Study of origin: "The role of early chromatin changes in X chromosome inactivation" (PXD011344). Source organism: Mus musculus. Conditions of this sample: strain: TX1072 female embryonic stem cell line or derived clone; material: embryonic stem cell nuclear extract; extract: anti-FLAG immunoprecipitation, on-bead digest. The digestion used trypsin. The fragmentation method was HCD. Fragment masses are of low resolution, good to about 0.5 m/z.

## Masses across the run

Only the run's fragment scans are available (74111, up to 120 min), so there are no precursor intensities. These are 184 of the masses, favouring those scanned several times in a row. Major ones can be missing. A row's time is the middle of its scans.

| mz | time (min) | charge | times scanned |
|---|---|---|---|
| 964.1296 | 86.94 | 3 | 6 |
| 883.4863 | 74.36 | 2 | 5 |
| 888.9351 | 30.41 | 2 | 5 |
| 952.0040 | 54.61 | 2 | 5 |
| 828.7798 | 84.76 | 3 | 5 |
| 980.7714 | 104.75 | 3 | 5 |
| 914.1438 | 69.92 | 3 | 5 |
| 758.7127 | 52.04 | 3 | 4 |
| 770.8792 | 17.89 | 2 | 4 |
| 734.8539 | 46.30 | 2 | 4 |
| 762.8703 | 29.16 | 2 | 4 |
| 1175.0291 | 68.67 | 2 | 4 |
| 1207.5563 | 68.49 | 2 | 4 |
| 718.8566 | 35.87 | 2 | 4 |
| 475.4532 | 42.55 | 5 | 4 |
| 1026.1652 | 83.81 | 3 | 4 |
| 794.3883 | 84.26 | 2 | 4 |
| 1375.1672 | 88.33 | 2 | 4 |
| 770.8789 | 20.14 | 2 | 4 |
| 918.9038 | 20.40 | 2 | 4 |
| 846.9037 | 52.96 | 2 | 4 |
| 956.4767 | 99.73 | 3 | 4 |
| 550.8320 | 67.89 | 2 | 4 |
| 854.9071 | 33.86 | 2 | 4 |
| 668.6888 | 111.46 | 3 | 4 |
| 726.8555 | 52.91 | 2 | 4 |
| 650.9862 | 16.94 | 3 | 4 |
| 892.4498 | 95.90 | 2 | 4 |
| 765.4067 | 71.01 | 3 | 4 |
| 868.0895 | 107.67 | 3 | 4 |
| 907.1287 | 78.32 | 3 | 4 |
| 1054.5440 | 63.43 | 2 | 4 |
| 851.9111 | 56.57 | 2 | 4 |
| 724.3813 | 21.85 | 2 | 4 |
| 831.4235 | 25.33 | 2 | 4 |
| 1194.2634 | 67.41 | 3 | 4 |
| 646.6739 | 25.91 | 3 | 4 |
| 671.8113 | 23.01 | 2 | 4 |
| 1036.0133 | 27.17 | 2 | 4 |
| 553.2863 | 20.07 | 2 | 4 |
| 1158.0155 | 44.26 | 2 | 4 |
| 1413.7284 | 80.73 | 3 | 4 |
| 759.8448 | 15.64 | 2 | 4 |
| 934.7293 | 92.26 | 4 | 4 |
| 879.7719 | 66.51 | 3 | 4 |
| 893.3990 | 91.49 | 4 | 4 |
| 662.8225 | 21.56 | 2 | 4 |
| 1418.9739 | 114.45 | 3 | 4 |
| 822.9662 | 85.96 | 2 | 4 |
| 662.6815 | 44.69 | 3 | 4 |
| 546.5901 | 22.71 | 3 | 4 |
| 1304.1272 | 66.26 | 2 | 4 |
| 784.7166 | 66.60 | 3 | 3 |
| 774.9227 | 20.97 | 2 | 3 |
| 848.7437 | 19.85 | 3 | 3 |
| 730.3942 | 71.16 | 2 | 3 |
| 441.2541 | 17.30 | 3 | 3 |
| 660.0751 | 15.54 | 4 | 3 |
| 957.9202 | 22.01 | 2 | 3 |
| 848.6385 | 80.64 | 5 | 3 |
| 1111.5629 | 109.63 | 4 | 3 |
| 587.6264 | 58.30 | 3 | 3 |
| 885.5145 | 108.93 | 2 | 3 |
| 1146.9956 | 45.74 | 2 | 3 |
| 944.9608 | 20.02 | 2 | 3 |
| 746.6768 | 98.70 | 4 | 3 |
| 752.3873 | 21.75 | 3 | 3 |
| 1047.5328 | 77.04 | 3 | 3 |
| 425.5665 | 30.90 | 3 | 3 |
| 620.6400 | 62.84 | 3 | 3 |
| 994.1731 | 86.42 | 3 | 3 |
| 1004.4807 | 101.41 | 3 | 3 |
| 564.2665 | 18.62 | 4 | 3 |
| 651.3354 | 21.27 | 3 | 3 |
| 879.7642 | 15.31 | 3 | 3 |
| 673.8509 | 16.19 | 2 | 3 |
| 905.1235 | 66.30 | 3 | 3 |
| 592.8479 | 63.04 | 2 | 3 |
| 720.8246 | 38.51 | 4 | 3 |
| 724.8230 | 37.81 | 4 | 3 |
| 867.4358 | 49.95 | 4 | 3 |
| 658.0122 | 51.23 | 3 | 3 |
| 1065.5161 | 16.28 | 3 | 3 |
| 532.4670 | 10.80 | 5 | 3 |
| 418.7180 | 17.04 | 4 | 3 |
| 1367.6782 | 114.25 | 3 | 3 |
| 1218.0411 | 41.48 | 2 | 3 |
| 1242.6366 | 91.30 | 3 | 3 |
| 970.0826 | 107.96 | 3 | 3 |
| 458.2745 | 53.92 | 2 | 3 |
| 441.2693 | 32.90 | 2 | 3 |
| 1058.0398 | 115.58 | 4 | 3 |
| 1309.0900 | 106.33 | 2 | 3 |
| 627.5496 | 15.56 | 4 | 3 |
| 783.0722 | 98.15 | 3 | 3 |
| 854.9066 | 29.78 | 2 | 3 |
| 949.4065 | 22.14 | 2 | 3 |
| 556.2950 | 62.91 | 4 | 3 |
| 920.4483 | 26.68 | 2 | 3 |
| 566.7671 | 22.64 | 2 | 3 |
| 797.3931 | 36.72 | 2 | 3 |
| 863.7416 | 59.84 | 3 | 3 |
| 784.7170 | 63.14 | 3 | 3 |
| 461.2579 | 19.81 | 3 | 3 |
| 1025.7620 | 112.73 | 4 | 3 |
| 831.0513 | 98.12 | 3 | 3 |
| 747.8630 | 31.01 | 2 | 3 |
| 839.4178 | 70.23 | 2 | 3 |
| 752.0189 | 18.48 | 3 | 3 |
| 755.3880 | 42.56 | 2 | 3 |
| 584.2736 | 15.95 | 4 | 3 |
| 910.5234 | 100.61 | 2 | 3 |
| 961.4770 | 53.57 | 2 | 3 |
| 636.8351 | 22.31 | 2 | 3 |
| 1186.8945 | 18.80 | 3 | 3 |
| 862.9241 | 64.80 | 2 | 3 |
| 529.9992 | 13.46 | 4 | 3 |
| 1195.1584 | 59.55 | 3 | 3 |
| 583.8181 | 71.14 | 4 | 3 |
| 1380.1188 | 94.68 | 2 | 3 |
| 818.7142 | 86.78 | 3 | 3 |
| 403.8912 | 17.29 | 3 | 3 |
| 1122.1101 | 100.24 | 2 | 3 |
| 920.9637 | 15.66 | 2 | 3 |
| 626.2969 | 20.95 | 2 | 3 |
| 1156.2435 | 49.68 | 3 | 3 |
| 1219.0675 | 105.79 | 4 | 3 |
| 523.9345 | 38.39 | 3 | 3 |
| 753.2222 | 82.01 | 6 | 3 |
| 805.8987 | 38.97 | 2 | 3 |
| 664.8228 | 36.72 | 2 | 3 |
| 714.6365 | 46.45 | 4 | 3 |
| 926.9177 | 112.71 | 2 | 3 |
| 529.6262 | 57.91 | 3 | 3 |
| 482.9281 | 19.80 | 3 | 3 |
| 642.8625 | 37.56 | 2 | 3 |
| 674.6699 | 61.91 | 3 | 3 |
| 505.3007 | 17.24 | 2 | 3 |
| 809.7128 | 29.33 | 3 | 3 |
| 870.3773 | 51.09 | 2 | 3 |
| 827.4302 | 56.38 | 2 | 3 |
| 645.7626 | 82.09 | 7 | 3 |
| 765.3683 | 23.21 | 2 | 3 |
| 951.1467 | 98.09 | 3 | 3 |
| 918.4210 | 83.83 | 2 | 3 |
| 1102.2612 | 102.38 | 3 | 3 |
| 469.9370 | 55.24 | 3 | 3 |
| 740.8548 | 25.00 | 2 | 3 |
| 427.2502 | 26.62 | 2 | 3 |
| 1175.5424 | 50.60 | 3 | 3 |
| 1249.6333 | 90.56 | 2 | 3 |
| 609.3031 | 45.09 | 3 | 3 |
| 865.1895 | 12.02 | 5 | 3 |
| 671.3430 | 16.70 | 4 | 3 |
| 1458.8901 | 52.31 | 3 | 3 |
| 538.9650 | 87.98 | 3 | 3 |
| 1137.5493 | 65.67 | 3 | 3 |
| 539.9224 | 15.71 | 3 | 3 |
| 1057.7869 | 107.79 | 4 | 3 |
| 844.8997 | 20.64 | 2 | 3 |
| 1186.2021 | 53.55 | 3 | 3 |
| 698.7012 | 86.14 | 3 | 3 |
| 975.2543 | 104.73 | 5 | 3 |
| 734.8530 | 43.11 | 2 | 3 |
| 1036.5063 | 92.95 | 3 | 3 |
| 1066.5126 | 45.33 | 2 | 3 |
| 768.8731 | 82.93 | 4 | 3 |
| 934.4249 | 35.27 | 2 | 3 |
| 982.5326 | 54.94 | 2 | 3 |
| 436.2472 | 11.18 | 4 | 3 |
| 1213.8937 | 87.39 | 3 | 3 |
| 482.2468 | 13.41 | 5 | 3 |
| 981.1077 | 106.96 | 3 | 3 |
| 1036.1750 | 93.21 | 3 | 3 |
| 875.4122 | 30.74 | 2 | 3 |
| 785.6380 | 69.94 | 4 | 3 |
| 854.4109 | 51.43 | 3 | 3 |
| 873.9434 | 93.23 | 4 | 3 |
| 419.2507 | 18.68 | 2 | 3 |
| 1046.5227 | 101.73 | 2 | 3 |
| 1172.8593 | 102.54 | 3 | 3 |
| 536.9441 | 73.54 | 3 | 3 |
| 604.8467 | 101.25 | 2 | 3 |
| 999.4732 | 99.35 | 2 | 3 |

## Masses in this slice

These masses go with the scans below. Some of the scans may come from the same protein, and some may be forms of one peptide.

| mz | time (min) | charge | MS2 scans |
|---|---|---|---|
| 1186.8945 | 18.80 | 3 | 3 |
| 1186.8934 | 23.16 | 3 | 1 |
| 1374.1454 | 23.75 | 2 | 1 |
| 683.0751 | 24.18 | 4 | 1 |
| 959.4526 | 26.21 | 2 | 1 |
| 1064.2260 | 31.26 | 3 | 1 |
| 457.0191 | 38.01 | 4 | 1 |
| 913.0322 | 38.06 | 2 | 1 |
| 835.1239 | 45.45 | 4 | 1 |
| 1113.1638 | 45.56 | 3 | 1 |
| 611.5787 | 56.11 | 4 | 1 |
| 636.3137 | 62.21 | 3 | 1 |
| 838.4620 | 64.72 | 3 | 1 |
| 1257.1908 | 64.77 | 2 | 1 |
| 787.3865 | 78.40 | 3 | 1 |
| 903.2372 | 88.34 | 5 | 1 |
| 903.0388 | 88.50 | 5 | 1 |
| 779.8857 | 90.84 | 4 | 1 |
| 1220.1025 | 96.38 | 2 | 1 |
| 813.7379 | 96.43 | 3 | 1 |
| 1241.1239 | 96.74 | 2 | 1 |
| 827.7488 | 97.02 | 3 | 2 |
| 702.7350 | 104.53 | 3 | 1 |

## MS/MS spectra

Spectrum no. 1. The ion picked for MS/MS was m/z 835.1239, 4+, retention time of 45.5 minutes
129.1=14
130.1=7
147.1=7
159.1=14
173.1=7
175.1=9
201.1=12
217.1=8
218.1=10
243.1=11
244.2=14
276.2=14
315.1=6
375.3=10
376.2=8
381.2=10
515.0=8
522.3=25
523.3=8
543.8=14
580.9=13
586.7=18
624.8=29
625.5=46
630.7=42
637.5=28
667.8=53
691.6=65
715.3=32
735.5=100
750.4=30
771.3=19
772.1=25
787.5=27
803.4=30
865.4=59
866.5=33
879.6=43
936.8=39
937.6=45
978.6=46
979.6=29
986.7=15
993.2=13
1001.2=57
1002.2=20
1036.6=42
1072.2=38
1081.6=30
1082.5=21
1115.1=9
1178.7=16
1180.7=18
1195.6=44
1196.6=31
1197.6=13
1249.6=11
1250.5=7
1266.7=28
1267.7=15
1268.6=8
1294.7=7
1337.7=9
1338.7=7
Labelled peaks: 691.6 [b19+++] | 865.4 [y7] | 1001.2 [b18++] | 667.8 [b18+++] | 978.6 [y8] | 1195.6 [y10] | 879.6 [b16++] | 1036.6 [b19++] | 936.8 [b17++] | 1072.2 [b20++] | 866.5 [y7 iso1] | 715.3 [b20+++] | 750.4 [y6] | 1081.6 [y9 or b10] | 979.6 [y8 iso1] | 1266.7 [y11] | 637.5 [y5] | 787.5 [b22+++] | 522.3 [y4] | 771.3 [b14++] | 586.7 [b16+++] | 1180.7 [b22++] | 986.7 [y27+++] | 1267.7 [y11 iso1] | 276.2 [y2] | 543.8 [b15+++] | 1249.6 [y11-NH3] | 375.3 [y3] | 381.2 [b3] | 1337.7 [y12] | 175.1 [y1] | 523.3 [y4 iso1] | 1250.5 [y11-NH3 iso1] | 1294.7 [b24++] | 1338.7 [y12 iso1]
Proposed peptide: HQDGHKLHGADTEDSEDQAANCLDLDFVTR (very high, 99%)

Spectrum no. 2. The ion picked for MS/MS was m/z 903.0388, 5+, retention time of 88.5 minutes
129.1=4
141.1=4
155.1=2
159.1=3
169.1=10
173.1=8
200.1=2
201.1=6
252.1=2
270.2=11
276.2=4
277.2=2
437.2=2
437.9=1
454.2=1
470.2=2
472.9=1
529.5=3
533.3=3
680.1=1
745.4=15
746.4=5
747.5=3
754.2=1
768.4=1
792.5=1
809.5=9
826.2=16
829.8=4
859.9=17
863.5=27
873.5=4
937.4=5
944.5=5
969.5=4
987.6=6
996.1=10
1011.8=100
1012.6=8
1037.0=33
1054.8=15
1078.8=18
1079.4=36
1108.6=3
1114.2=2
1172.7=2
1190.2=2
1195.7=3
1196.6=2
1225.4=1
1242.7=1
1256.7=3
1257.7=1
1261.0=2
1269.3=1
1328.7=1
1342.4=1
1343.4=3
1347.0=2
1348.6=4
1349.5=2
Labelled peaks: 1079.4 [y17++] | 745.4 [y6] | 270.2 [a3] | 173.1 [a2] | 201.1 [b2] | 944.5 [y8] | 746.4 [y6 iso1] | 873.5 [y7] | 276.2 [y2] | 533.3 [y4] | 529.5 [y9++] | 159.1 [W immonium] | 470.2 [b5]
Proposed peptide: AEPATPAEAAQSDRHSLLEHSREFLDFFWDIAKPDQETR (high, 90%)

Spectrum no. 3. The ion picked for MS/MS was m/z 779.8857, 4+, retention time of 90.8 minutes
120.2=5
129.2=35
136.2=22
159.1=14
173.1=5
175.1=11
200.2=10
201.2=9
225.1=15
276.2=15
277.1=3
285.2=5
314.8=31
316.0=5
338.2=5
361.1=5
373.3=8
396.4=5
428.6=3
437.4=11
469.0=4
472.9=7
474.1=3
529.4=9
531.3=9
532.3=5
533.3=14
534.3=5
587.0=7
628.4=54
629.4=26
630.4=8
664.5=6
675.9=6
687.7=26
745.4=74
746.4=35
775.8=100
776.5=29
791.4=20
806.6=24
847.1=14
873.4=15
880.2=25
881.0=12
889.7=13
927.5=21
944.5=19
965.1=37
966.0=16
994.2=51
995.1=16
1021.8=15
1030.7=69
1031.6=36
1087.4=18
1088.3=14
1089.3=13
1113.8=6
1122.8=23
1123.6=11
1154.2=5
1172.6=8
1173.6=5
Relative to scan 2, the neutral mass is about 1394.64 Da lighter. Shared peaks include scan 2's y2, y4, y6, y7, y8 and y9++.
Labelled peaks: 775.8 [prec-H2O++++] | 745.4 [y6] | 1030.7 [b16++] | 994.2 [y24+++] | 965.1 [y23+++] | 746.4 [y6 iso1] | 776.5 [a7] | 880.2 [b14++] | 806.6 [b13++] | 1122.8 [b18++] | 927.5 [y8-NH3 or y22+++] | 791.4 [b19+++] | 944.5 [y8] | 1087.4 [b17++] | 276.2 [y2] | 873.4 [y7] | 225.1 [b2] | 533.3 [y4] | 159.1 [W immonium] | 889.7 [y21+++] | 437.4 [y7++] | 175.1 [y1] | 529.4 [y9++] | 373.3 [y6++] | 1172.6 [y10] | 472.9 [y8++] | 534.3 [y4 iso1] | 338.2 [b3] | 1173.6 [y10 iso1] | 120.2 [F immonium]
Proposed peptide: HSLLEHSREFLDFFWDIAKPDQETR (very high, 99%)

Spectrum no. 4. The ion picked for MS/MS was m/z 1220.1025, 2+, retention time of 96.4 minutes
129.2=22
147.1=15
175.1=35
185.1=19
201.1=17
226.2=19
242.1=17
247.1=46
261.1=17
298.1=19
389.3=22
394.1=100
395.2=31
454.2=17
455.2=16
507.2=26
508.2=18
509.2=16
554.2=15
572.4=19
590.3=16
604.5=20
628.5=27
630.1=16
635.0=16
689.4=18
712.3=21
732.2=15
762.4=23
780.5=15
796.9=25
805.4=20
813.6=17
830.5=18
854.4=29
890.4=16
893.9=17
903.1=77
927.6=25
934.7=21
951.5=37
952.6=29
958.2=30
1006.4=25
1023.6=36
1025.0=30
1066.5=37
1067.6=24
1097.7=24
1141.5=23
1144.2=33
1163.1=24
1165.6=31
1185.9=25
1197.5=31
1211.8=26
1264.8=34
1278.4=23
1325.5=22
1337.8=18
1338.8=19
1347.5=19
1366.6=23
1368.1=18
Labelled peaks: 394.1 [b3] | 903.1 [y16++] | 247.1 [b2] | 1066.5 [y9] | 951.5 [y8] | 1023.6 [y18++] | 175.1 [y1] | 395.2 [b3 iso1] | 1165.6 [y10] | 958.2 [y17-H2O++] | 854.4 [y15++] | 952.6 [y8 iso1] | 507.2 [b4] | 796.9 [y14++] | 1067.6 [y9 iso1] | 732.2 [b6]
Proposed peptide: DMFLQPDLNSLVDFSTANQKR (very high, 99%)

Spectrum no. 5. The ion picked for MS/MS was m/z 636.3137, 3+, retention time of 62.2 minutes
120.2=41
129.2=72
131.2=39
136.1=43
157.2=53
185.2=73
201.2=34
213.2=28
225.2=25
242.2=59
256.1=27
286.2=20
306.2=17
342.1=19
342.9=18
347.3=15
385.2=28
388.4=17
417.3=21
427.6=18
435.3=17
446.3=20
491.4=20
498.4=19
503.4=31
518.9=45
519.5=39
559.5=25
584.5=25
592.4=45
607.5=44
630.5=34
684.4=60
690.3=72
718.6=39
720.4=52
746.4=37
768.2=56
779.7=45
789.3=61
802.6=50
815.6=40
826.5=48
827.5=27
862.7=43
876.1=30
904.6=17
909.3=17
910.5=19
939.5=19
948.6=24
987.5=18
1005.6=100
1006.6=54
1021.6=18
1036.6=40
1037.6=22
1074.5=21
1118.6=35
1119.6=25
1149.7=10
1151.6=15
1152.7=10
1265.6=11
Labelled peaks: 1005.6 [y9] | 185.2 [b2] | 690.3 [b7] | 789.3 [b8] | 1006.6 [y9 iso1] | 157.2 [a2] | 720.4 [y6] | 826.5 [y15++] | 592.4 [y5] | 607.5 [y17+++] | 718.6 [y13++] | 1118.6 [y10] | 630.5 [prec-H2O+++] | 503.4 [y9++] | 385.2 [b4] | 256.1 [b3] | 1119.6 [y10 iso1] | 948.6 [y8] | 1074.5 [b11] | 417.3 [y7++] | 491.4 [y4] | 910.5 [y17++] | 388.4 [y3]
Proposed peptide: SPAESCDVLGDIQTCIKK (very high, 99%)

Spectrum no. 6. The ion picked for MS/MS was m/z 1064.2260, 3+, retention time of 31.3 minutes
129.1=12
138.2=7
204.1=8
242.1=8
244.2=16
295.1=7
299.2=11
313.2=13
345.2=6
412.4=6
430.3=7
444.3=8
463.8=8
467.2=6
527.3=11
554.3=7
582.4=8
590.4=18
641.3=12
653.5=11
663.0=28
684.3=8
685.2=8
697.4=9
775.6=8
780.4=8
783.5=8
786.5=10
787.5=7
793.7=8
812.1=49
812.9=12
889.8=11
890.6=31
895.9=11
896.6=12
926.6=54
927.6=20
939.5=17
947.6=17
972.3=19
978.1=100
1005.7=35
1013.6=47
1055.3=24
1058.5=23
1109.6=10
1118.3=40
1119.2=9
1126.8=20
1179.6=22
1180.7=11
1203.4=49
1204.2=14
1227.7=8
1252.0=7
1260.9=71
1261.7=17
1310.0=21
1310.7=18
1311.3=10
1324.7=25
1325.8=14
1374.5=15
Labelled peaks: 978.1 [y30+++] | 1260.9 [y26++] | 926.6 [y9] | 1203.4 [y25++] | 812.1 [y16++] | 1013.6 [y10] | 1118.3 [y23++] | 663.0 [y13++] | 1324.7 [y13] | 1058.5 [prec-H2O+++] | 927.6 [y9 iso1] | 1126.8 [y11] | 1310.7 [y27++] | 939.5 [b10-NH3 or y19++] | 244.2 [y2] | 1374.5 [y28++] | 1325.8 [y13 iso1] | 641.3 [y6] | 129.1 [y1-H2O] | 653.5 [b7-H2O] | 895.9 [y18++] | 527.3 [y5-NH3] | 786.5 [b8] | 242.1 [b3-H2O] | 1227.7 [y12] | 783.5 [y24+++] | 463.8 [y9++] | 444.3 [b5] | 554.3 [b6-H2O] | 345.2 [y3]
Proposed peptide: ASTPSQVN(deam)GITGAKSPAPSNPTLSPSTPAKTPK (high, 95%)

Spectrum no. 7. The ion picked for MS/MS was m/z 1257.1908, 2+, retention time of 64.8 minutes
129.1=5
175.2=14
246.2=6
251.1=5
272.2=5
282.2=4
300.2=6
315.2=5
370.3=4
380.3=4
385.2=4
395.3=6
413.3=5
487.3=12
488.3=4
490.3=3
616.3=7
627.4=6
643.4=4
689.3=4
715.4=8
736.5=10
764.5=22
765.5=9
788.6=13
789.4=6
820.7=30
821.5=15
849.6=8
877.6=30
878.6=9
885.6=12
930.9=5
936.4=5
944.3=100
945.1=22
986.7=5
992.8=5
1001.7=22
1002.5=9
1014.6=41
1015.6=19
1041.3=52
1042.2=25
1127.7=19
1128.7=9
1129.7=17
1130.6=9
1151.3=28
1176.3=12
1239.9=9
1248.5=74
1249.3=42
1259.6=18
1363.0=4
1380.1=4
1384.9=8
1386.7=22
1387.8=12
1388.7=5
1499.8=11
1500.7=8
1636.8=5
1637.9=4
Labelled peaks: 944.3 [y16++] | 1248.5 [prec-H2O++] | 1014.6 [y9 or b9] | 877.6 [b8] | 1151.3 [y20++] | 1001.7 [y17++] | 764.5 [b7] | 1386.7 [y12] | 1127.7 [b10] | 1129.7 [y10] | 175.2 [y1] | 885.6 [y8] | 487.3 [y4] | 1387.8 [y12 iso1] | 1499.8 [y13 or b13] | 736.5 [a7] | 1130.6 [y10 iso1] | 878.6 [b8 iso1] | 1128.7 [b10 iso1] | 765.5 [b7 iso1] | 715.4 [y6] | 1384.9 [b12] | 849.6 [a8] | 616.3 [y5] | 300.2 [b3] | 627.4 [b6] | 246.2 [y2] | 395.3 [b4-H2O] | 1636.8 [y14] | 986.7 [a9] | 272.2 [a3] | 413.3 [b4] | 282.2 [b3-H2O] | 1637.9 [y14 iso1] | 385.2 [a4] | 488.3 [y4 iso1]
Proposed peptide: LVSLVDHLHLEKDEAVVEQIAR (very high, 99%)

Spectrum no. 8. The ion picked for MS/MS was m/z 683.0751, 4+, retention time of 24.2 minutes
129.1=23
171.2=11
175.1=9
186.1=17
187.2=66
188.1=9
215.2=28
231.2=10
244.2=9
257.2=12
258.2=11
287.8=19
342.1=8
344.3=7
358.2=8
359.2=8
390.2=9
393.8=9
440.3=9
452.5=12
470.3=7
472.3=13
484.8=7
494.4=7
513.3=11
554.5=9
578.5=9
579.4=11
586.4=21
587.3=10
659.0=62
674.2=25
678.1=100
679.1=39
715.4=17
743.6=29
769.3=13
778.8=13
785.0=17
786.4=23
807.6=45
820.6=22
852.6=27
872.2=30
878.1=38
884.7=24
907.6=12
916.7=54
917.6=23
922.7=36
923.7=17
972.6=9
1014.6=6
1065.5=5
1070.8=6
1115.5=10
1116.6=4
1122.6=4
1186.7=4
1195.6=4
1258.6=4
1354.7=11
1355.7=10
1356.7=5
Labelled peaks: 678.1 [y14++] | 187.2 [y2-NH3] | 807.6 [y17++ or b17++] | 922.7 [y19++] | 872.2 [y18++ or y27+++] | 743.6 [y15++] | 129.1 [y1-H2O or b3++] | 786.4 [b8] | 586.4 [y6] | 186.1 [b2] | 715.4 [b7] | 472.3 [b5] | 778.8 [y16++] | 769.3 [b8-NH3] | 452.5 [y14+++] | 257.2 [b3] | 1354.7 [y14] | 587.3 [y6 iso1] | 1355.7 [y14 iso1] | 1115.5 [b11 or y11] | 393.8 [b8++] | 344.3 [b4] | 1014.6 [y10] | 1186.7 [y12]
Proposed peptide: NAASQQDAVTEGAMPAATGKDQPPSTGK at M+1 (moderate, 75%); alternatively something else (very low, 25%)

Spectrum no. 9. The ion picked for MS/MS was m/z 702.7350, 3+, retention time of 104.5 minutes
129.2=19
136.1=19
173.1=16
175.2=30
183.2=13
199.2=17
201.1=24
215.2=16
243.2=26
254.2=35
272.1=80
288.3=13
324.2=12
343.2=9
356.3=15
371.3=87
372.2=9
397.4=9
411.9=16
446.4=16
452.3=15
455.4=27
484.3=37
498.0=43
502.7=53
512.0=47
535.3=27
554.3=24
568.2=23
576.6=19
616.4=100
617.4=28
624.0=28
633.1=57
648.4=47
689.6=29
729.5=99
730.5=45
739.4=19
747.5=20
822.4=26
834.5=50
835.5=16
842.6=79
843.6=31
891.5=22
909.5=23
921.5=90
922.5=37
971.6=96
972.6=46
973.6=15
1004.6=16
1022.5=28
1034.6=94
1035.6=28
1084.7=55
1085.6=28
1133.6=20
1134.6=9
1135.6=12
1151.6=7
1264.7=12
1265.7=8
Labelled peaks: 616.4 [y5] | 729.5 [y6] | 971.6 [y8] | 842.6 [y7] | 633.1 [b11++] | 1084.7 [y9] | 512.0 [b9++] | 972.6 [y8 iso1] | 730.5 [y6 iso1] | 498.0 [b13+++] | 843.6 [y7 iso1] | 175.2 [y1] | 689.6 [b12++] | 617.4 [y5 iso1] | 624.0 [b11-H2O++] | 1022.5 [b9] | 1085.6 [y9 iso1] | 455.4 [b8++] | 822.4 [b7] | 909.5 [b8] | 891.5 [b8-H2O] | 411.9 [b7++] | 1004.6 [b9-H2O] | 452.3 [b4] | 288.3 [y2] | 324.2 [b3] | 1264.7 [b11] | 1135.6 [b10] | 1265.7 [b11 iso1]
Proposed peptide: GEHQKELSILELLNTLLR (very high, 99%)

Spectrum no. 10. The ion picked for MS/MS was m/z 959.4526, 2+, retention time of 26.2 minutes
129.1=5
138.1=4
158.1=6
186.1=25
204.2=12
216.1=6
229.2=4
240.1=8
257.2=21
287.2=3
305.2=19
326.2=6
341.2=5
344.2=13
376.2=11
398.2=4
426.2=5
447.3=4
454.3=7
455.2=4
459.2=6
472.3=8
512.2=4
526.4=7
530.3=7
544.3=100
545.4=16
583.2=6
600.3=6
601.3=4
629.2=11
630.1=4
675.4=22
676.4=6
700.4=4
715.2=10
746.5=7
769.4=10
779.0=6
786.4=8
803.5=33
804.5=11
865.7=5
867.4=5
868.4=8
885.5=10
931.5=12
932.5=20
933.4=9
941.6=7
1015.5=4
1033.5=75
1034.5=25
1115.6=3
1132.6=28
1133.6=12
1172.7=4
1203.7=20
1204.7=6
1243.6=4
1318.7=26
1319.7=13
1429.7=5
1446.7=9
Labelled peaks: 544.3 [y6] | 1033.5 [y11] | 803.5 [y9] | 1132.6 [y12] | 1318.7 [y14] | 1034.5 [y11 iso1] | 186.1 [b2] | 675.4 [y7] | 257.2 [b3] | 932.5 [y10] | 1203.7 [y13] | 305.2 [y3] | 545.4 [y6 iso1] | 344.2 [b4] | 1319.7 [y14 iso1] | 204.2 [y2] | 1133.6 [y12 iso1] | 376.2 [y4] | 804.5 [y9 iso1] | 885.5 [b9] | 769.4 [b8-NH3] | 715.2 [b7] | 933.4 [y10 iso1] | 1446.7 [y15] | 472.3 [b5] | 786.4 [b8] | 868.4 [b9-NH3] | 240.1 [b3-NH3] | 526.4 [y6-H2O] | 746.5 [y8] | 454.3 [b5-H2O] | 600.3 [b6] | 779.0 [y16-H2O++] | 1204.7 [y13 iso1] | 326.2 [b4-H2O] | 676.4 [y7 iso1] | 583.2 [b6-NH3] | 158.1 [a2] | 1429.7 [y15-NH3] | 129.1 [y1-H2O] | 867.4 [b9-H2O] | 1172.7 [b12] | 1243.6 [b13] | 1015.5 [y11-H2O] | 447.3 [y5] | 229.2 [a3] | 287.2 [y3-H2O]
Proposed peptide: NAASQQDAVTEGAMPAATGK (very high, 99%)

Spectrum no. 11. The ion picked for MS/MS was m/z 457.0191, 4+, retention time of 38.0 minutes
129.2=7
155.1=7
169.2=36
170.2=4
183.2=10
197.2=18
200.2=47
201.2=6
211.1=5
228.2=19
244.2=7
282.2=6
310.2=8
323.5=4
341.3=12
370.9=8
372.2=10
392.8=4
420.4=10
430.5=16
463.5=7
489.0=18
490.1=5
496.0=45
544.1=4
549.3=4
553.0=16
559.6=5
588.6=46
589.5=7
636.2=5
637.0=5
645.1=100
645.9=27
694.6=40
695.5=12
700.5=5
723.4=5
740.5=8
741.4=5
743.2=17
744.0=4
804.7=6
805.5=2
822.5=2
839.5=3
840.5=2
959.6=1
Labelled peaks: 645.1 [y12++] | 200.2 [a2] | 588.6 [y11++] | 496.0 [y14+++] | 694.6 [y13++] | 228.2 [b2] | 489.0 [y9++] | 743.2 [y14++] | 553.0 [y10++] | 430.5 [y12+++] | 341.3 [b3] | 420.4 [y8++] | 370.9 [y7++] | 740.5 [y7] | 463.5 [y13+++] | 723.4 [y7-NH3] | 741.4 [y7 iso1] | 211.1 [b2-NH3] | 392.8 [y11+++] | 839.5 [y8] | 840.5 [y8 iso1]
Proposed peptide: NLLPVLAQHVAGPSRPR (very high, 99%)

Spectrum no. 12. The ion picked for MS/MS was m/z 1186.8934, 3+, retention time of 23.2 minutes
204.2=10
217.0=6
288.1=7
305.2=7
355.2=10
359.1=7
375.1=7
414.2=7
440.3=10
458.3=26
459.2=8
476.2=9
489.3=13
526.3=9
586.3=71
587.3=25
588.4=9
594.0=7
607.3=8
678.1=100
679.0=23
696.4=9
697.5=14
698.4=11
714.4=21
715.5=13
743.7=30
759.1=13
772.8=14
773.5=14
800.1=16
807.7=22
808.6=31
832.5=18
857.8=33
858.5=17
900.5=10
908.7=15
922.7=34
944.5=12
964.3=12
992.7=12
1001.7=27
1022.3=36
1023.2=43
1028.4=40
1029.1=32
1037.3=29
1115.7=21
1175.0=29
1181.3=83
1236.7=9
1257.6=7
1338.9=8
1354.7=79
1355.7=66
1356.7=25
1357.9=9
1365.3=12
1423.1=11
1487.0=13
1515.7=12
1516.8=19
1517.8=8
Labelled peaks: 678.1 [y14++] | 1354.7 [y14] | 586.3 [y6] | 1355.7 [y14 iso1] | 922.7 [y19++] | 857.8 [b17++] | 808.6 [b16++] | 743.7 [y15++] | 1037.3 [b21++] | 1001.7 [b20++] | 458.3 [b5-H2O] | 807.7 [y17++] | 1115.7 [y11] | 714.4 [y7] | 1516.8 [a15] | 908.7 [b18++] | 697.5 [y7-NH3] | 772.8 [b15++] | 489.3 [y5] | 1487.0 [b30++] | 992.7 [b20-H2O++] | 944.5 [b9] | 1423.1 [b29++] | 204.2 [y2] | 476.2 [b5] | 696.4 [y7-H2O] | 1236.7 [y25++] | 459.2 [b5-H2O iso1] | 1257.6 [y13] | 305.2 [y3] | 594.0 [y12++] | 288.1 [y3-NH3] | 217.0 [b2]
Proposed peptide: SEGTTPEKNAASQQDAVTEGAMPAATGKDQPPSTGK at M+1 (moderate, 75%); alternatively something else (very low, 25%)

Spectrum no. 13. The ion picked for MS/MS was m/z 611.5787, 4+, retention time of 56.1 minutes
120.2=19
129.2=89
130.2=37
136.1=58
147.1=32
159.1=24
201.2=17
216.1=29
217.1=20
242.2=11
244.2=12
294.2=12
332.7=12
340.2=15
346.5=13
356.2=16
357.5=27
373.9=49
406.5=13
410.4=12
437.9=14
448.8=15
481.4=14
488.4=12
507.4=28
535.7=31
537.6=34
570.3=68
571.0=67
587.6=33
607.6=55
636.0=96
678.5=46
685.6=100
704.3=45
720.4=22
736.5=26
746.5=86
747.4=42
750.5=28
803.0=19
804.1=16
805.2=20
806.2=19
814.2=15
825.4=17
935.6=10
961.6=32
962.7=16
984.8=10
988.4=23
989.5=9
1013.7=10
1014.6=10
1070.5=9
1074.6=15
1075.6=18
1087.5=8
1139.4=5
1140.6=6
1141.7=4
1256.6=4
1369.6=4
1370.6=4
Labelled peaks: 685.6 [b12++] | 636.0 [b11++] | 129.2 [y1-H2O] | 746.5 [y6] | 570.3 [b10++] | 373.9 [y6++] | 747.4 [y6 iso1] | 587.6 [y10++] | 961.6 [y8] | 147.1 [y1] | 535.7 [y14+++] | 720.4 [y18+++] | 803.0 [y14++] | 120.2 [F immonium] | 1075.6 [b19++] | 962.7 [y8 iso1] | 448.8 [b8++] | 1074.6 [y9] | 437.9 [y7++] | 481.4 [y8++] | 294.2 [y2] | 1139.4 [b10] | 1369.6 [b12] | 1370.6 [b12 iso1]
Proposed peptide: GDLIRHFGENMVISKPQNLFK (very high, 99%)

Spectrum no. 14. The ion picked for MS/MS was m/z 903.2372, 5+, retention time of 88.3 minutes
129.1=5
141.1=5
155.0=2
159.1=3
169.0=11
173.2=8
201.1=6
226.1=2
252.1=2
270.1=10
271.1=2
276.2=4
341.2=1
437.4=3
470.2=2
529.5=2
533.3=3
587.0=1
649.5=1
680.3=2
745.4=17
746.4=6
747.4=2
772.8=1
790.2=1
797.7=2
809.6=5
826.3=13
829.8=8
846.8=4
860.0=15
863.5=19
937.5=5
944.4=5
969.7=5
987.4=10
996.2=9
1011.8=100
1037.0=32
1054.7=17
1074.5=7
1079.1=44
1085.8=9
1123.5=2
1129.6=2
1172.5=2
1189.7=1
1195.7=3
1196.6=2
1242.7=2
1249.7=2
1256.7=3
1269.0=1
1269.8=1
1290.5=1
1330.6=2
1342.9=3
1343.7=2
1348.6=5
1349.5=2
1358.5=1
Labelled peaks: 1079.1 [y17++] | 745.4 [y6] | 270.1 [a3] | 1085.8 [y26-H2O+++] | 173.2 [a2] | 746.4 [y6 iso1] | 201.1 [b2] | 944.4 [y8] | 276.2 [y2] | 533.3 [y4] | 159.1 [W immonium] | 437.4 [y7++] | 1172.5 [y10] | 529.5 [y9++]
Proposed peptide: AEPATPAEAAQSDRHSLLEHSREFLDFFWDIAKPDQETR at M+1 (very low, 20%); alternatively AEPATPAEAAQ(deam)SDRHSLLEHSREFLDFFWDIAKPDQETR (very low, 5%); alternatively AEPATPAEAAQSDR(cit)HSLLEHSREFLDFFWDIAKPDQETR (very low, 5%); alternatively something else (moderate, 70%)

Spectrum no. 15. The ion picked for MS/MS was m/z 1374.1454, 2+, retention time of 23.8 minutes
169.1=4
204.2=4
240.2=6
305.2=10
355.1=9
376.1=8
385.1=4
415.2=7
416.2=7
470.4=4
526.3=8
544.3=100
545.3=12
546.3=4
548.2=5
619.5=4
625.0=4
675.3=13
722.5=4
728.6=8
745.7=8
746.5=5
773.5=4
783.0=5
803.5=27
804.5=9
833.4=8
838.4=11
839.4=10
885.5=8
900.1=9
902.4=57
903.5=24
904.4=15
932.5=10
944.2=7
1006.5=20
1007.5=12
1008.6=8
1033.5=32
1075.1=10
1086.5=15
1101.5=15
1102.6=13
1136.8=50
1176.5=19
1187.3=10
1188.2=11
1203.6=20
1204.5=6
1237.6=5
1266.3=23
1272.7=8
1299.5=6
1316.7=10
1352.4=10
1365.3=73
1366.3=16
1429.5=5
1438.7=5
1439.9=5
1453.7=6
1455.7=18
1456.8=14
Against scan 10, this peptide measures about 829.39 Da heavier. Recurring here: that scan's y3, y4, y6, y7, y9, y10, y11 and y13. Shifted by that mass: that scan's b3 to 1086.5 (b11 here).
Labelled peaks: 544.3 [y6] | 1365.3 [prec-H2O++] | 902.4 [y19++] | 1136.8 [y23++] | 1033.5 [y11] | 803.5 [y9] | 1266.3 [y26++] | 1203.6 [y13] | 1086.5 [b11] | 675.3 [y7] | 1187.3 [y24++] | 932.5 [y10] | 305.2 [y3] | 804.5 [y9 iso1] | 1272.7 [b26++] | 526.3 [y6-H2O] | 376.1 [y4] | 1204.5 [y13 iso1] | 1237.6 [y25++] | 204.2 [y2]
Proposed peptide: SEGTTPEKNAASQQDAVTEGAMPAATGK (very high, 99%)

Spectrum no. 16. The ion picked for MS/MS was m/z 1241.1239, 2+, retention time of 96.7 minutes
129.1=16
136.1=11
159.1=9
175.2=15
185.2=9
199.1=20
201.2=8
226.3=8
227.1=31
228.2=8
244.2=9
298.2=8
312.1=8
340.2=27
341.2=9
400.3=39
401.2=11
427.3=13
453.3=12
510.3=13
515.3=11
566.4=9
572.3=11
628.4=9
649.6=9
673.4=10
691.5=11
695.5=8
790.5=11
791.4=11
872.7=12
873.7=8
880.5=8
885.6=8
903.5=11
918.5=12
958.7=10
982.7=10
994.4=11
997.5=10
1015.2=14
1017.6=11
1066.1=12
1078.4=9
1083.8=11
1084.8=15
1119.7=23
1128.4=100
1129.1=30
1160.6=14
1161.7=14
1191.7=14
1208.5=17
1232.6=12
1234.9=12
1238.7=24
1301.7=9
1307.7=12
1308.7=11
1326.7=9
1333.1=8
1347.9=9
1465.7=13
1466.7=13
Labelled peaks: 1128.4 [y20++] | 400.3 [y3] | 227.1 [b2] | 199.1 [a2] | 175.2 [y1] | 1015.2 [y18++] | 1160.6 [y10] | 1465.7 [y13] | 1466.7 [y13 iso1] | 918.5 [y8] | 453.3 [b4] | 1307.7 [y11] | 1308.7 [y11 iso1] | 401.2 [y3 iso1] | 136.1 [Y immonium] | 515.3 [y4] | 958.7 [y17++] | 566.4 [b5]
Proposed peptide: IIPEISTYVGTFLEGCQDDPKR (high, 90%)

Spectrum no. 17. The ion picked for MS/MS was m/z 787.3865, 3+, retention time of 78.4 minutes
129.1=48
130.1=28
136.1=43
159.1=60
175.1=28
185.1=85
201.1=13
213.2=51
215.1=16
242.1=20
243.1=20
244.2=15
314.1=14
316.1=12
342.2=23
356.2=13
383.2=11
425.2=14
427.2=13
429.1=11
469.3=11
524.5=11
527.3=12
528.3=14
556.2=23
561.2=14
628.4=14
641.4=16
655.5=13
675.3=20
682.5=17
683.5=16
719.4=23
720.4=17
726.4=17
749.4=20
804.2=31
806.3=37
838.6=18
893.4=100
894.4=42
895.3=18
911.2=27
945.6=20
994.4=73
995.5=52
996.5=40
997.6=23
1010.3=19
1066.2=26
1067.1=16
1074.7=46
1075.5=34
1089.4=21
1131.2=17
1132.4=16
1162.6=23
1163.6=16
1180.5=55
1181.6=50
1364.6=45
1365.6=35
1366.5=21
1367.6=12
Labelled peaks: 893.4 [y7] | 185.1 [a2] | 994.4 [y8] | 159.1 [W immonium] | 1180.5 [y9] | 995.5 [y8 iso1] | 213.2 [b2] | 1181.6 [y9 iso1] | 1074.7 [y18++] | 1364.6 [y11] | 136.1 [Y immonium] | 894.4 [y7 iso1] | 806.3 [y6] | 1365.6 [y11 iso1] | 804.2 [y13++] | 175.1 [y1] | 556.2 [y4] | 719.4 [y5] | 342.2 [b3] | 1162.6 [y9-H2O or b11-H2O] | 945.6 [y16++] | 1010.3 [y17++] | 1131.2 [y19++] | 641.4 [b6] | 425.2 [y3] | 528.3 [b5]
Proposed peptide: VLEEGLLKNPSWTSSYMCFR (very high, 99%)

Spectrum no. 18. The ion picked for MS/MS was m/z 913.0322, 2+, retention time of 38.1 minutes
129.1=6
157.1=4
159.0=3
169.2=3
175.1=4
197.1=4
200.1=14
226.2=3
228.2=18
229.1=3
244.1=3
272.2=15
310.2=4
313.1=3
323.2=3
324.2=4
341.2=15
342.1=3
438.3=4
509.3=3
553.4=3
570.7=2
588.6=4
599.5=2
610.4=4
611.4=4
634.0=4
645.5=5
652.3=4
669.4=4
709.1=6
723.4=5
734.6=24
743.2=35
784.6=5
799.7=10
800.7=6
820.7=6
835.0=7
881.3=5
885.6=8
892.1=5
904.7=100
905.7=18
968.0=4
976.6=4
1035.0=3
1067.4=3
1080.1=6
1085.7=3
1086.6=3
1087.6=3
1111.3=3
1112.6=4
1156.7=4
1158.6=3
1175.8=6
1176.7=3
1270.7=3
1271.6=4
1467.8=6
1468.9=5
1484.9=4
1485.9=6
Same neutral mass as scan 11, at another charge and at about the same time. Shared peaks include that scan's b2, b3 and y14++.
Labelled peaks: 743.2 [y14++] | 228.2 [b2] | 341.2 [b3] | 272.2 [y2] | 200.1 [a2] | 799.7 [y15++] | 1467.8 [y14-NH3] | 1175.8 [y11] | 723.4 [y7-NH3] | 1468.9 [y14-NH3 iso1] | 669.4 [y6] | 976.6 [y9] | 1484.9 [y14] | 157.1 [y1-H2O] | 438.3 [b4] | 1156.7 [b11] | 652.3 [y6-NH3] | 175.1 [y1] | 324.2 [b3-NH3] | 313.1 [a3] | 1087.6 [y10-NH3] | 1086.6 [y10-H2O] | 1176.7 [y11 iso1] | 1158.6 [y11-NH3] | 323.2 [b3-H2O] | 1085.7 [b10] | 1270.7 [y12-H2O] | 509.3 [a5]
Proposed peptide: NLLPVLAQHVAGPSRPR (very high, 99%)

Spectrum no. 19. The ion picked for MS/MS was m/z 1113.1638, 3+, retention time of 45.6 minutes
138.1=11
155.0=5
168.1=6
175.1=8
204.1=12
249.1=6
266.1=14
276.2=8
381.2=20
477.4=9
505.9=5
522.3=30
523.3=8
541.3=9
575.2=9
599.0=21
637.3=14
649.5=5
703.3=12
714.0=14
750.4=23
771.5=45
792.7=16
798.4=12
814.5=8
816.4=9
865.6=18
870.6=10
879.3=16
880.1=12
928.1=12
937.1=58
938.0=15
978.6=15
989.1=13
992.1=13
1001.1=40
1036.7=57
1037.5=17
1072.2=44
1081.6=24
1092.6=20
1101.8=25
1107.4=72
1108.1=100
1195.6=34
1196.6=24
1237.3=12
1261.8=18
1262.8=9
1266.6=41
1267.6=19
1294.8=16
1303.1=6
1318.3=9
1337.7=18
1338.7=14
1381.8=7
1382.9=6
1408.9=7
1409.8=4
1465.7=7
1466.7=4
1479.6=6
The same neutral mass as scan 1, in a different charge state and at about the same time. The peaks in common include that scan's y4, y5, y6, y7, y8, y10, y11 and y12.
Labelled peaks: 1107.4 [prec-H2O+++] | 937.1 [b17++] | 1036.7 [b19++] | 771.5 [b14++] | 1072.2 [b20++] | 1266.6 [y11] | 1001.1 [b18++] | 1195.6 [y10] | 522.3 [y4] | 1081.6 [y9 or b10] | 750.4 [y6] | 599.0 [b11++] | 381.2 [b3] | 1267.6 [y11 iso1] | 1261.8 [y23++] | 1337.7 [y12] | 865.6 [y7] | 1294.8 [b24++] | 879.3 [b16++ or y24+++] | 978.6 [y8] | 1338.7 [y12 iso1] | 266.1 [b2] | 637.3 [y5] | 714.0 [b13++] | 992.1 [b18-H2O++] | 798.4 [b7-H2O] | 703.3 [b6] | 928.1 [b17-H2O++] | 1237.3 [b23++] | 870.6 [b16-H2O++] | 575.2 [b5] | 541.3 [b10++ or y9++] | 816.4 [b7] | 1318.3 [y24++] | 477.4 [b8++] | 523.3 [y4 iso1] | 276.2 [y2] | 175.1 [y1] | 1408.9 [b26++] | 1465.7 [y13] | 249.1 [b2-NH3] | 1479.6 [y27++] | 649.5 [b12++] | 505.9 [b9++] | 1466.7 [y13 iso1]
Proposed peptide: HQDGHKLHGADTEDSEDQAANCLDLDFVTR (very high, 99%)

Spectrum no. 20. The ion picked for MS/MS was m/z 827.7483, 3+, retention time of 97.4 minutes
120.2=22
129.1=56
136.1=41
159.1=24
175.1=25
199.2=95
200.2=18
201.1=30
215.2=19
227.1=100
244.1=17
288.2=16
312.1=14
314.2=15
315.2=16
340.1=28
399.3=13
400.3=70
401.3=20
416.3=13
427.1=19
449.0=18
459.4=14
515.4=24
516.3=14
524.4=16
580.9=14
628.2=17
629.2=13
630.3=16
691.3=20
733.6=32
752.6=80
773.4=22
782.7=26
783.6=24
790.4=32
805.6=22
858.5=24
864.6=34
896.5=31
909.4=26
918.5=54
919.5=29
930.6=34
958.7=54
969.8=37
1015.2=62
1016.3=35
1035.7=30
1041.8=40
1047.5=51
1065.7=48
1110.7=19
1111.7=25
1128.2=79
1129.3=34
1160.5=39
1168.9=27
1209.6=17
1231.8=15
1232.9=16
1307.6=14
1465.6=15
The same neutral mass as scan 16, in a different charge state. Shared peaks include that scan's y4, y8, y10, y11, y13, y17++, y18++ and y20++.
Labelled peaks: 227.1 [b2] | 199.2 [a2] | 752.6 [y20+++] | 1128.2 [y20++] | 400.3 [y3] | 1015.2 [y18++] | 958.7 [y17++] | 918.5 [y8] | 1047.5 [y9] | 136.1 [Y immonium] | 1041.8 [b19++] | 1160.5 [y10] | 864.6 [y15++] | 790.4 [y21+++] | 733.6 [y13++] | 919.5 [y8 iso1] | 782.7 [b14++] | 175.1 [y1] | 515.4 [y4] | 120.2 [F immonium] | 773.4 [b14-H2O++] | 401.3 [y3 iso1] | 630.3 [y5] | 524.4 [y9++] | 1465.6 [y13] | 1307.6 [y11] | 580.9 [y10++]
Proposed peptide: IIPEISTYVGTFLEGCQDDPKR (very high, 99%)

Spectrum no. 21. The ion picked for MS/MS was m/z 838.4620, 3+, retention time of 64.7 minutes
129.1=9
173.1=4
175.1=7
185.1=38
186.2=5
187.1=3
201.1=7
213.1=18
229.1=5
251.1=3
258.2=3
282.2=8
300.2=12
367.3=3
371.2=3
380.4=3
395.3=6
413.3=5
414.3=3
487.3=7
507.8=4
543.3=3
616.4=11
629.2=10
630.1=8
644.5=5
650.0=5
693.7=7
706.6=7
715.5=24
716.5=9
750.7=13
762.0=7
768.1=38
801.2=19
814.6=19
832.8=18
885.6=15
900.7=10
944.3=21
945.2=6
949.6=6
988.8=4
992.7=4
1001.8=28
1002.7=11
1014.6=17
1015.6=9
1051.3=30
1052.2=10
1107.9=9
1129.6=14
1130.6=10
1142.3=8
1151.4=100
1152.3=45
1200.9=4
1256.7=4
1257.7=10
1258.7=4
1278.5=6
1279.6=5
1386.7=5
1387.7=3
The same neutral mass as scan 7, at another charge and at about the same time. Recurring here: that scan's y5, y6, y8, y10, y12, y16++, y17++ and y20++.
Labelled peaks: 1151.4 [y20++] | 768.1 [y20+++] | 185.1 [a2] | 1051.3 [y18++] | 1001.8 [y17++] | 715.5 [y6] | 944.3 [y16++] | 814.6 [y7] | 801.2 [y21+++] | 832.8 [prec-H2O+++] | 213.1 [b2] | 1014.6 [y9 or b9] | 885.6 [y8] | 1129.6 [y10] | 750.7 [y13++ or b13++] | 300.2 [b3] | 616.4 [y5] | 1257.7 [y11] | 629.2 [y11++ or b11++] | 1130.6 [y10 iso1] | 1107.9 [y19++] | 716.5 [y6 iso1] | 1142.3 [y20-H2O++] | 282.2 [b3-H2O] | 487.3 [y4] | 175.1 [y1] | 395.3 [b4-H2O] | 949.6 [b17++] | 413.3 [b4] | 1386.7 [y12] | 229.1 [y2-NH3] | 1200.9 [y21++] | 992.7 [y17-H2O++] | 1258.7 [y11 iso1] | 1256.7 [b11] | 1387.7 [y12 iso1]
Proposed peptide: LVSLVDHLHLEKDEAVVEQIAR (very high, 99%)

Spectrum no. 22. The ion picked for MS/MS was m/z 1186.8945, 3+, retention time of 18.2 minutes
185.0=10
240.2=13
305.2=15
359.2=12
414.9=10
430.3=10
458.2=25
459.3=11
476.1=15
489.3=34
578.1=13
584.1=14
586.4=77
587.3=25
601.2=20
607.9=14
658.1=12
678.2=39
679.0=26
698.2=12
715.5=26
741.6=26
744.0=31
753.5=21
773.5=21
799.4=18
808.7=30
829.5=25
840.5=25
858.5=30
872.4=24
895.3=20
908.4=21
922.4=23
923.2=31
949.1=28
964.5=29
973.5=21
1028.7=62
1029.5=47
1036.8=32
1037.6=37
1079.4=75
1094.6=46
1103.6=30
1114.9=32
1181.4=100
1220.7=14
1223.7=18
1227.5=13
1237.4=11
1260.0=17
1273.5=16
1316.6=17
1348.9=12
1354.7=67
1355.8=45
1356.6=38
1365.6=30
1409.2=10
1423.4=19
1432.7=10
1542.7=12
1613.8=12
Labelled peaks: 586.4 [y6] | 1354.7 [y14] | 1355.8 [y14 iso1] | 678.2 [y14++] | 489.3 [y5] | 1114.9 [y34+++] | 1036.8 [b21++] | 808.7 [b16++] | 1365.6 [b28++] | 949.1 [b29+++] | 715.5 [b14++] | 458.2 [b5-H2O] | 829.5 [y8] | 587.3 [y6 iso1] | 872.4 [y18++ or y27+++] | 922.4 [y19++] | 908.4 [b18++] | 305.2 [y3] | 476.1 [b5] | 1613.8 [y17]
Proposed peptide: SEGTTPEKNAASQQDAVTEGAMPAATGKDQPPSTGK at M+1 (low, 60%); alternatively SEGTTPEKNAASQ(deam)QDAVTEGAMPAATGKDQPPSTGK (very low, 15%); alternatively SEGTTPEKNAASQQ(deam)DAVTEGAMPAATGKDQPPSTGK (very low, 10%); alternatively something else (very low, 15%)

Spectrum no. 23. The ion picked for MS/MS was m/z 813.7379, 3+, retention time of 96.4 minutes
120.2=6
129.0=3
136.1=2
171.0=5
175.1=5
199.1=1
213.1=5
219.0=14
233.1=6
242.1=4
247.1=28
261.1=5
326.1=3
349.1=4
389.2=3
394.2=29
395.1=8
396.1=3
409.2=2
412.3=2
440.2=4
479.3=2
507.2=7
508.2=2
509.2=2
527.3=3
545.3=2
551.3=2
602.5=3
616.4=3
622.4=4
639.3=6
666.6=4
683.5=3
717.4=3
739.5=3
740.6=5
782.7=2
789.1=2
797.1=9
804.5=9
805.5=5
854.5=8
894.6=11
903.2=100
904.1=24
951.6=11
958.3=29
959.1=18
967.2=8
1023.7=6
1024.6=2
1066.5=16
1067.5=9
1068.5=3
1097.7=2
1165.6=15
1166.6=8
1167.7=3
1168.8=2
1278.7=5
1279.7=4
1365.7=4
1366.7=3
Same neutral mass as scan 4, at another charge and at about the same time. Shared peaks include that scan's y1, y8, y9, y10, y14++, y15++, y16++ and y18++.
Labelled peaks: 903.2 [y16++] | 958.3 [y17-H2O++ or y17-NH3++] | 394.2 [b3] | 247.1 [b2] | 1066.5 [y9] | 1165.6 [y10] | 219.0 [a2] | 951.6 [y8] | 797.1 [y14++] | 804.5 [y7] | 1067.5 [y9 iso1] | 395.1 [b3 iso1] | 854.5 [y15++] | 1166.6 [y10 iso1] | 967.2 [y17++] | 507.2 [b4] | 1023.7 [y18++] | 740.6 [y13++] | 175.1 [y1] | 805.5 [y7 iso1] | 1278.7 [y11] | 1279.7 [y11 iso1] | 1365.7 [y12] | 717.4 [y6] | 527.3 [y4-H2O] | 683.5 [y12++] | 616.4 [y5] | 1366.7 [y12 iso1] | 545.3 [y4] | 508.2 [b4 iso1]
Proposed peptide: DMFLQPDLNSLVDFSTANQKR (very high, 99%)

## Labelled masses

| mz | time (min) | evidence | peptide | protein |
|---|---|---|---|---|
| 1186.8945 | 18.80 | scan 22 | SEGTTPEKNAASQQDAVTEGAMPAATGKDQPPSTGK at M+1 (modification uncertain) | Mybbp1a |
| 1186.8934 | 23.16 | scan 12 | SEGTTPEKNAASQQDAVTEGAMPAATGKDQPPSTGK at M+1 (uncertain) | Mybbp1a, if the peptide is right |
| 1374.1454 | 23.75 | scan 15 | SEGTTPEKNAASQQDAVTEGAMPAATGK | Mybbp1a |
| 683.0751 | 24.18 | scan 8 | NAASQQDAVTEGAMPAATGKDQPPSTGK at M+1 (uncertain) | Mybbp1a, if the peptide is right |
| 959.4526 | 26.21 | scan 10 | NAASQQDAVTEGAMPAATGK | Mybbp1a |
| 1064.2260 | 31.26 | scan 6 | ASTPSQVN(deam)GITGAKSPAPSNPTLSPSTPAKTPK | Mybbp1a |
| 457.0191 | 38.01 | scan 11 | NLLPVLAQHVAGPSRPR | Mybbp1a |
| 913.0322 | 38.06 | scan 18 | NLLPVLAQHVAGPSRPR | Mybbp1a |
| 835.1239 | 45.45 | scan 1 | HQDGHKLHGADTEDSEDQAANCLDLDFVTR | Mybbp1a |
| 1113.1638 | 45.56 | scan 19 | HQDGHKLHGADTEDSEDQAANCLDLDFVTR | Mybbp1a |
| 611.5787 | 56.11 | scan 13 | GDLIRHFGENMVISKPQNLFK | Mybbp1a |
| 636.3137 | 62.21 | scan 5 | SPAESCDVLGDIQTCIKK | Mybbp1a |
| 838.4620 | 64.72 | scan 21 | LVSLVDHLHLEKDEAVVEQIAR | Mybbp1a |
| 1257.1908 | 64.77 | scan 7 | LVSLVDHLHLEKDEAVVEQIAR | Mybbp1a |
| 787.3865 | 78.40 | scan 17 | VLEEGLLKNPSWTSSYMCFR | Mybbp1a |
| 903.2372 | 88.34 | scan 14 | AEPATPAEAAQSDRHSLLEHSREFLDFFWDIAKPDQETR at M+1 (only a guess) | Mybbp1a, if the peptide is right |
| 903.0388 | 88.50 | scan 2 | AEPATPAEAAQSDRHSLLEHSREFLDFFWDIAKPDQETR | Mybbp1a |
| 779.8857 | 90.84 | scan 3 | HSLLEHSREFLDFFWDIAKPDQETR | Mybbp1a |
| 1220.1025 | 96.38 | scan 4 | DMFLQPDLNSLVDFSTANQKR | Mybbp1a |
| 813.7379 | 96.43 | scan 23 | DMFLQPDLNSLVDFSTANQKR | Mybbp1a |
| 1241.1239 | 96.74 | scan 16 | IIPEISTYVGTFLEGCQDDPKR | Mybbp1a |
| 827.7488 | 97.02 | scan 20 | IIPEISTYVGTFLEGCQDDPKR | Mybbp1a |
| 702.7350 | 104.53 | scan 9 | GEHQKELSILELLNTLLR | Mybbp1a |

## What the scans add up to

- Scans 1, 2, 3, 4, 5, 6, 7, 9, 10, 11, 13, 15, 16, 17, 18, 19, 20, 21, 22 and 23: 15 peptides of Myb-binding protein 1A (Mybbp1a, Q7TPV4). These scans cover residues 10-48, 286-305, 325-367, 410-430, 454-475, 607-624, 942-971, 1006-1022, 1074-1091, 1187-1222 and 1230-1262 of its 1344 residues. Scans 8, 12 and 14 may belong here too.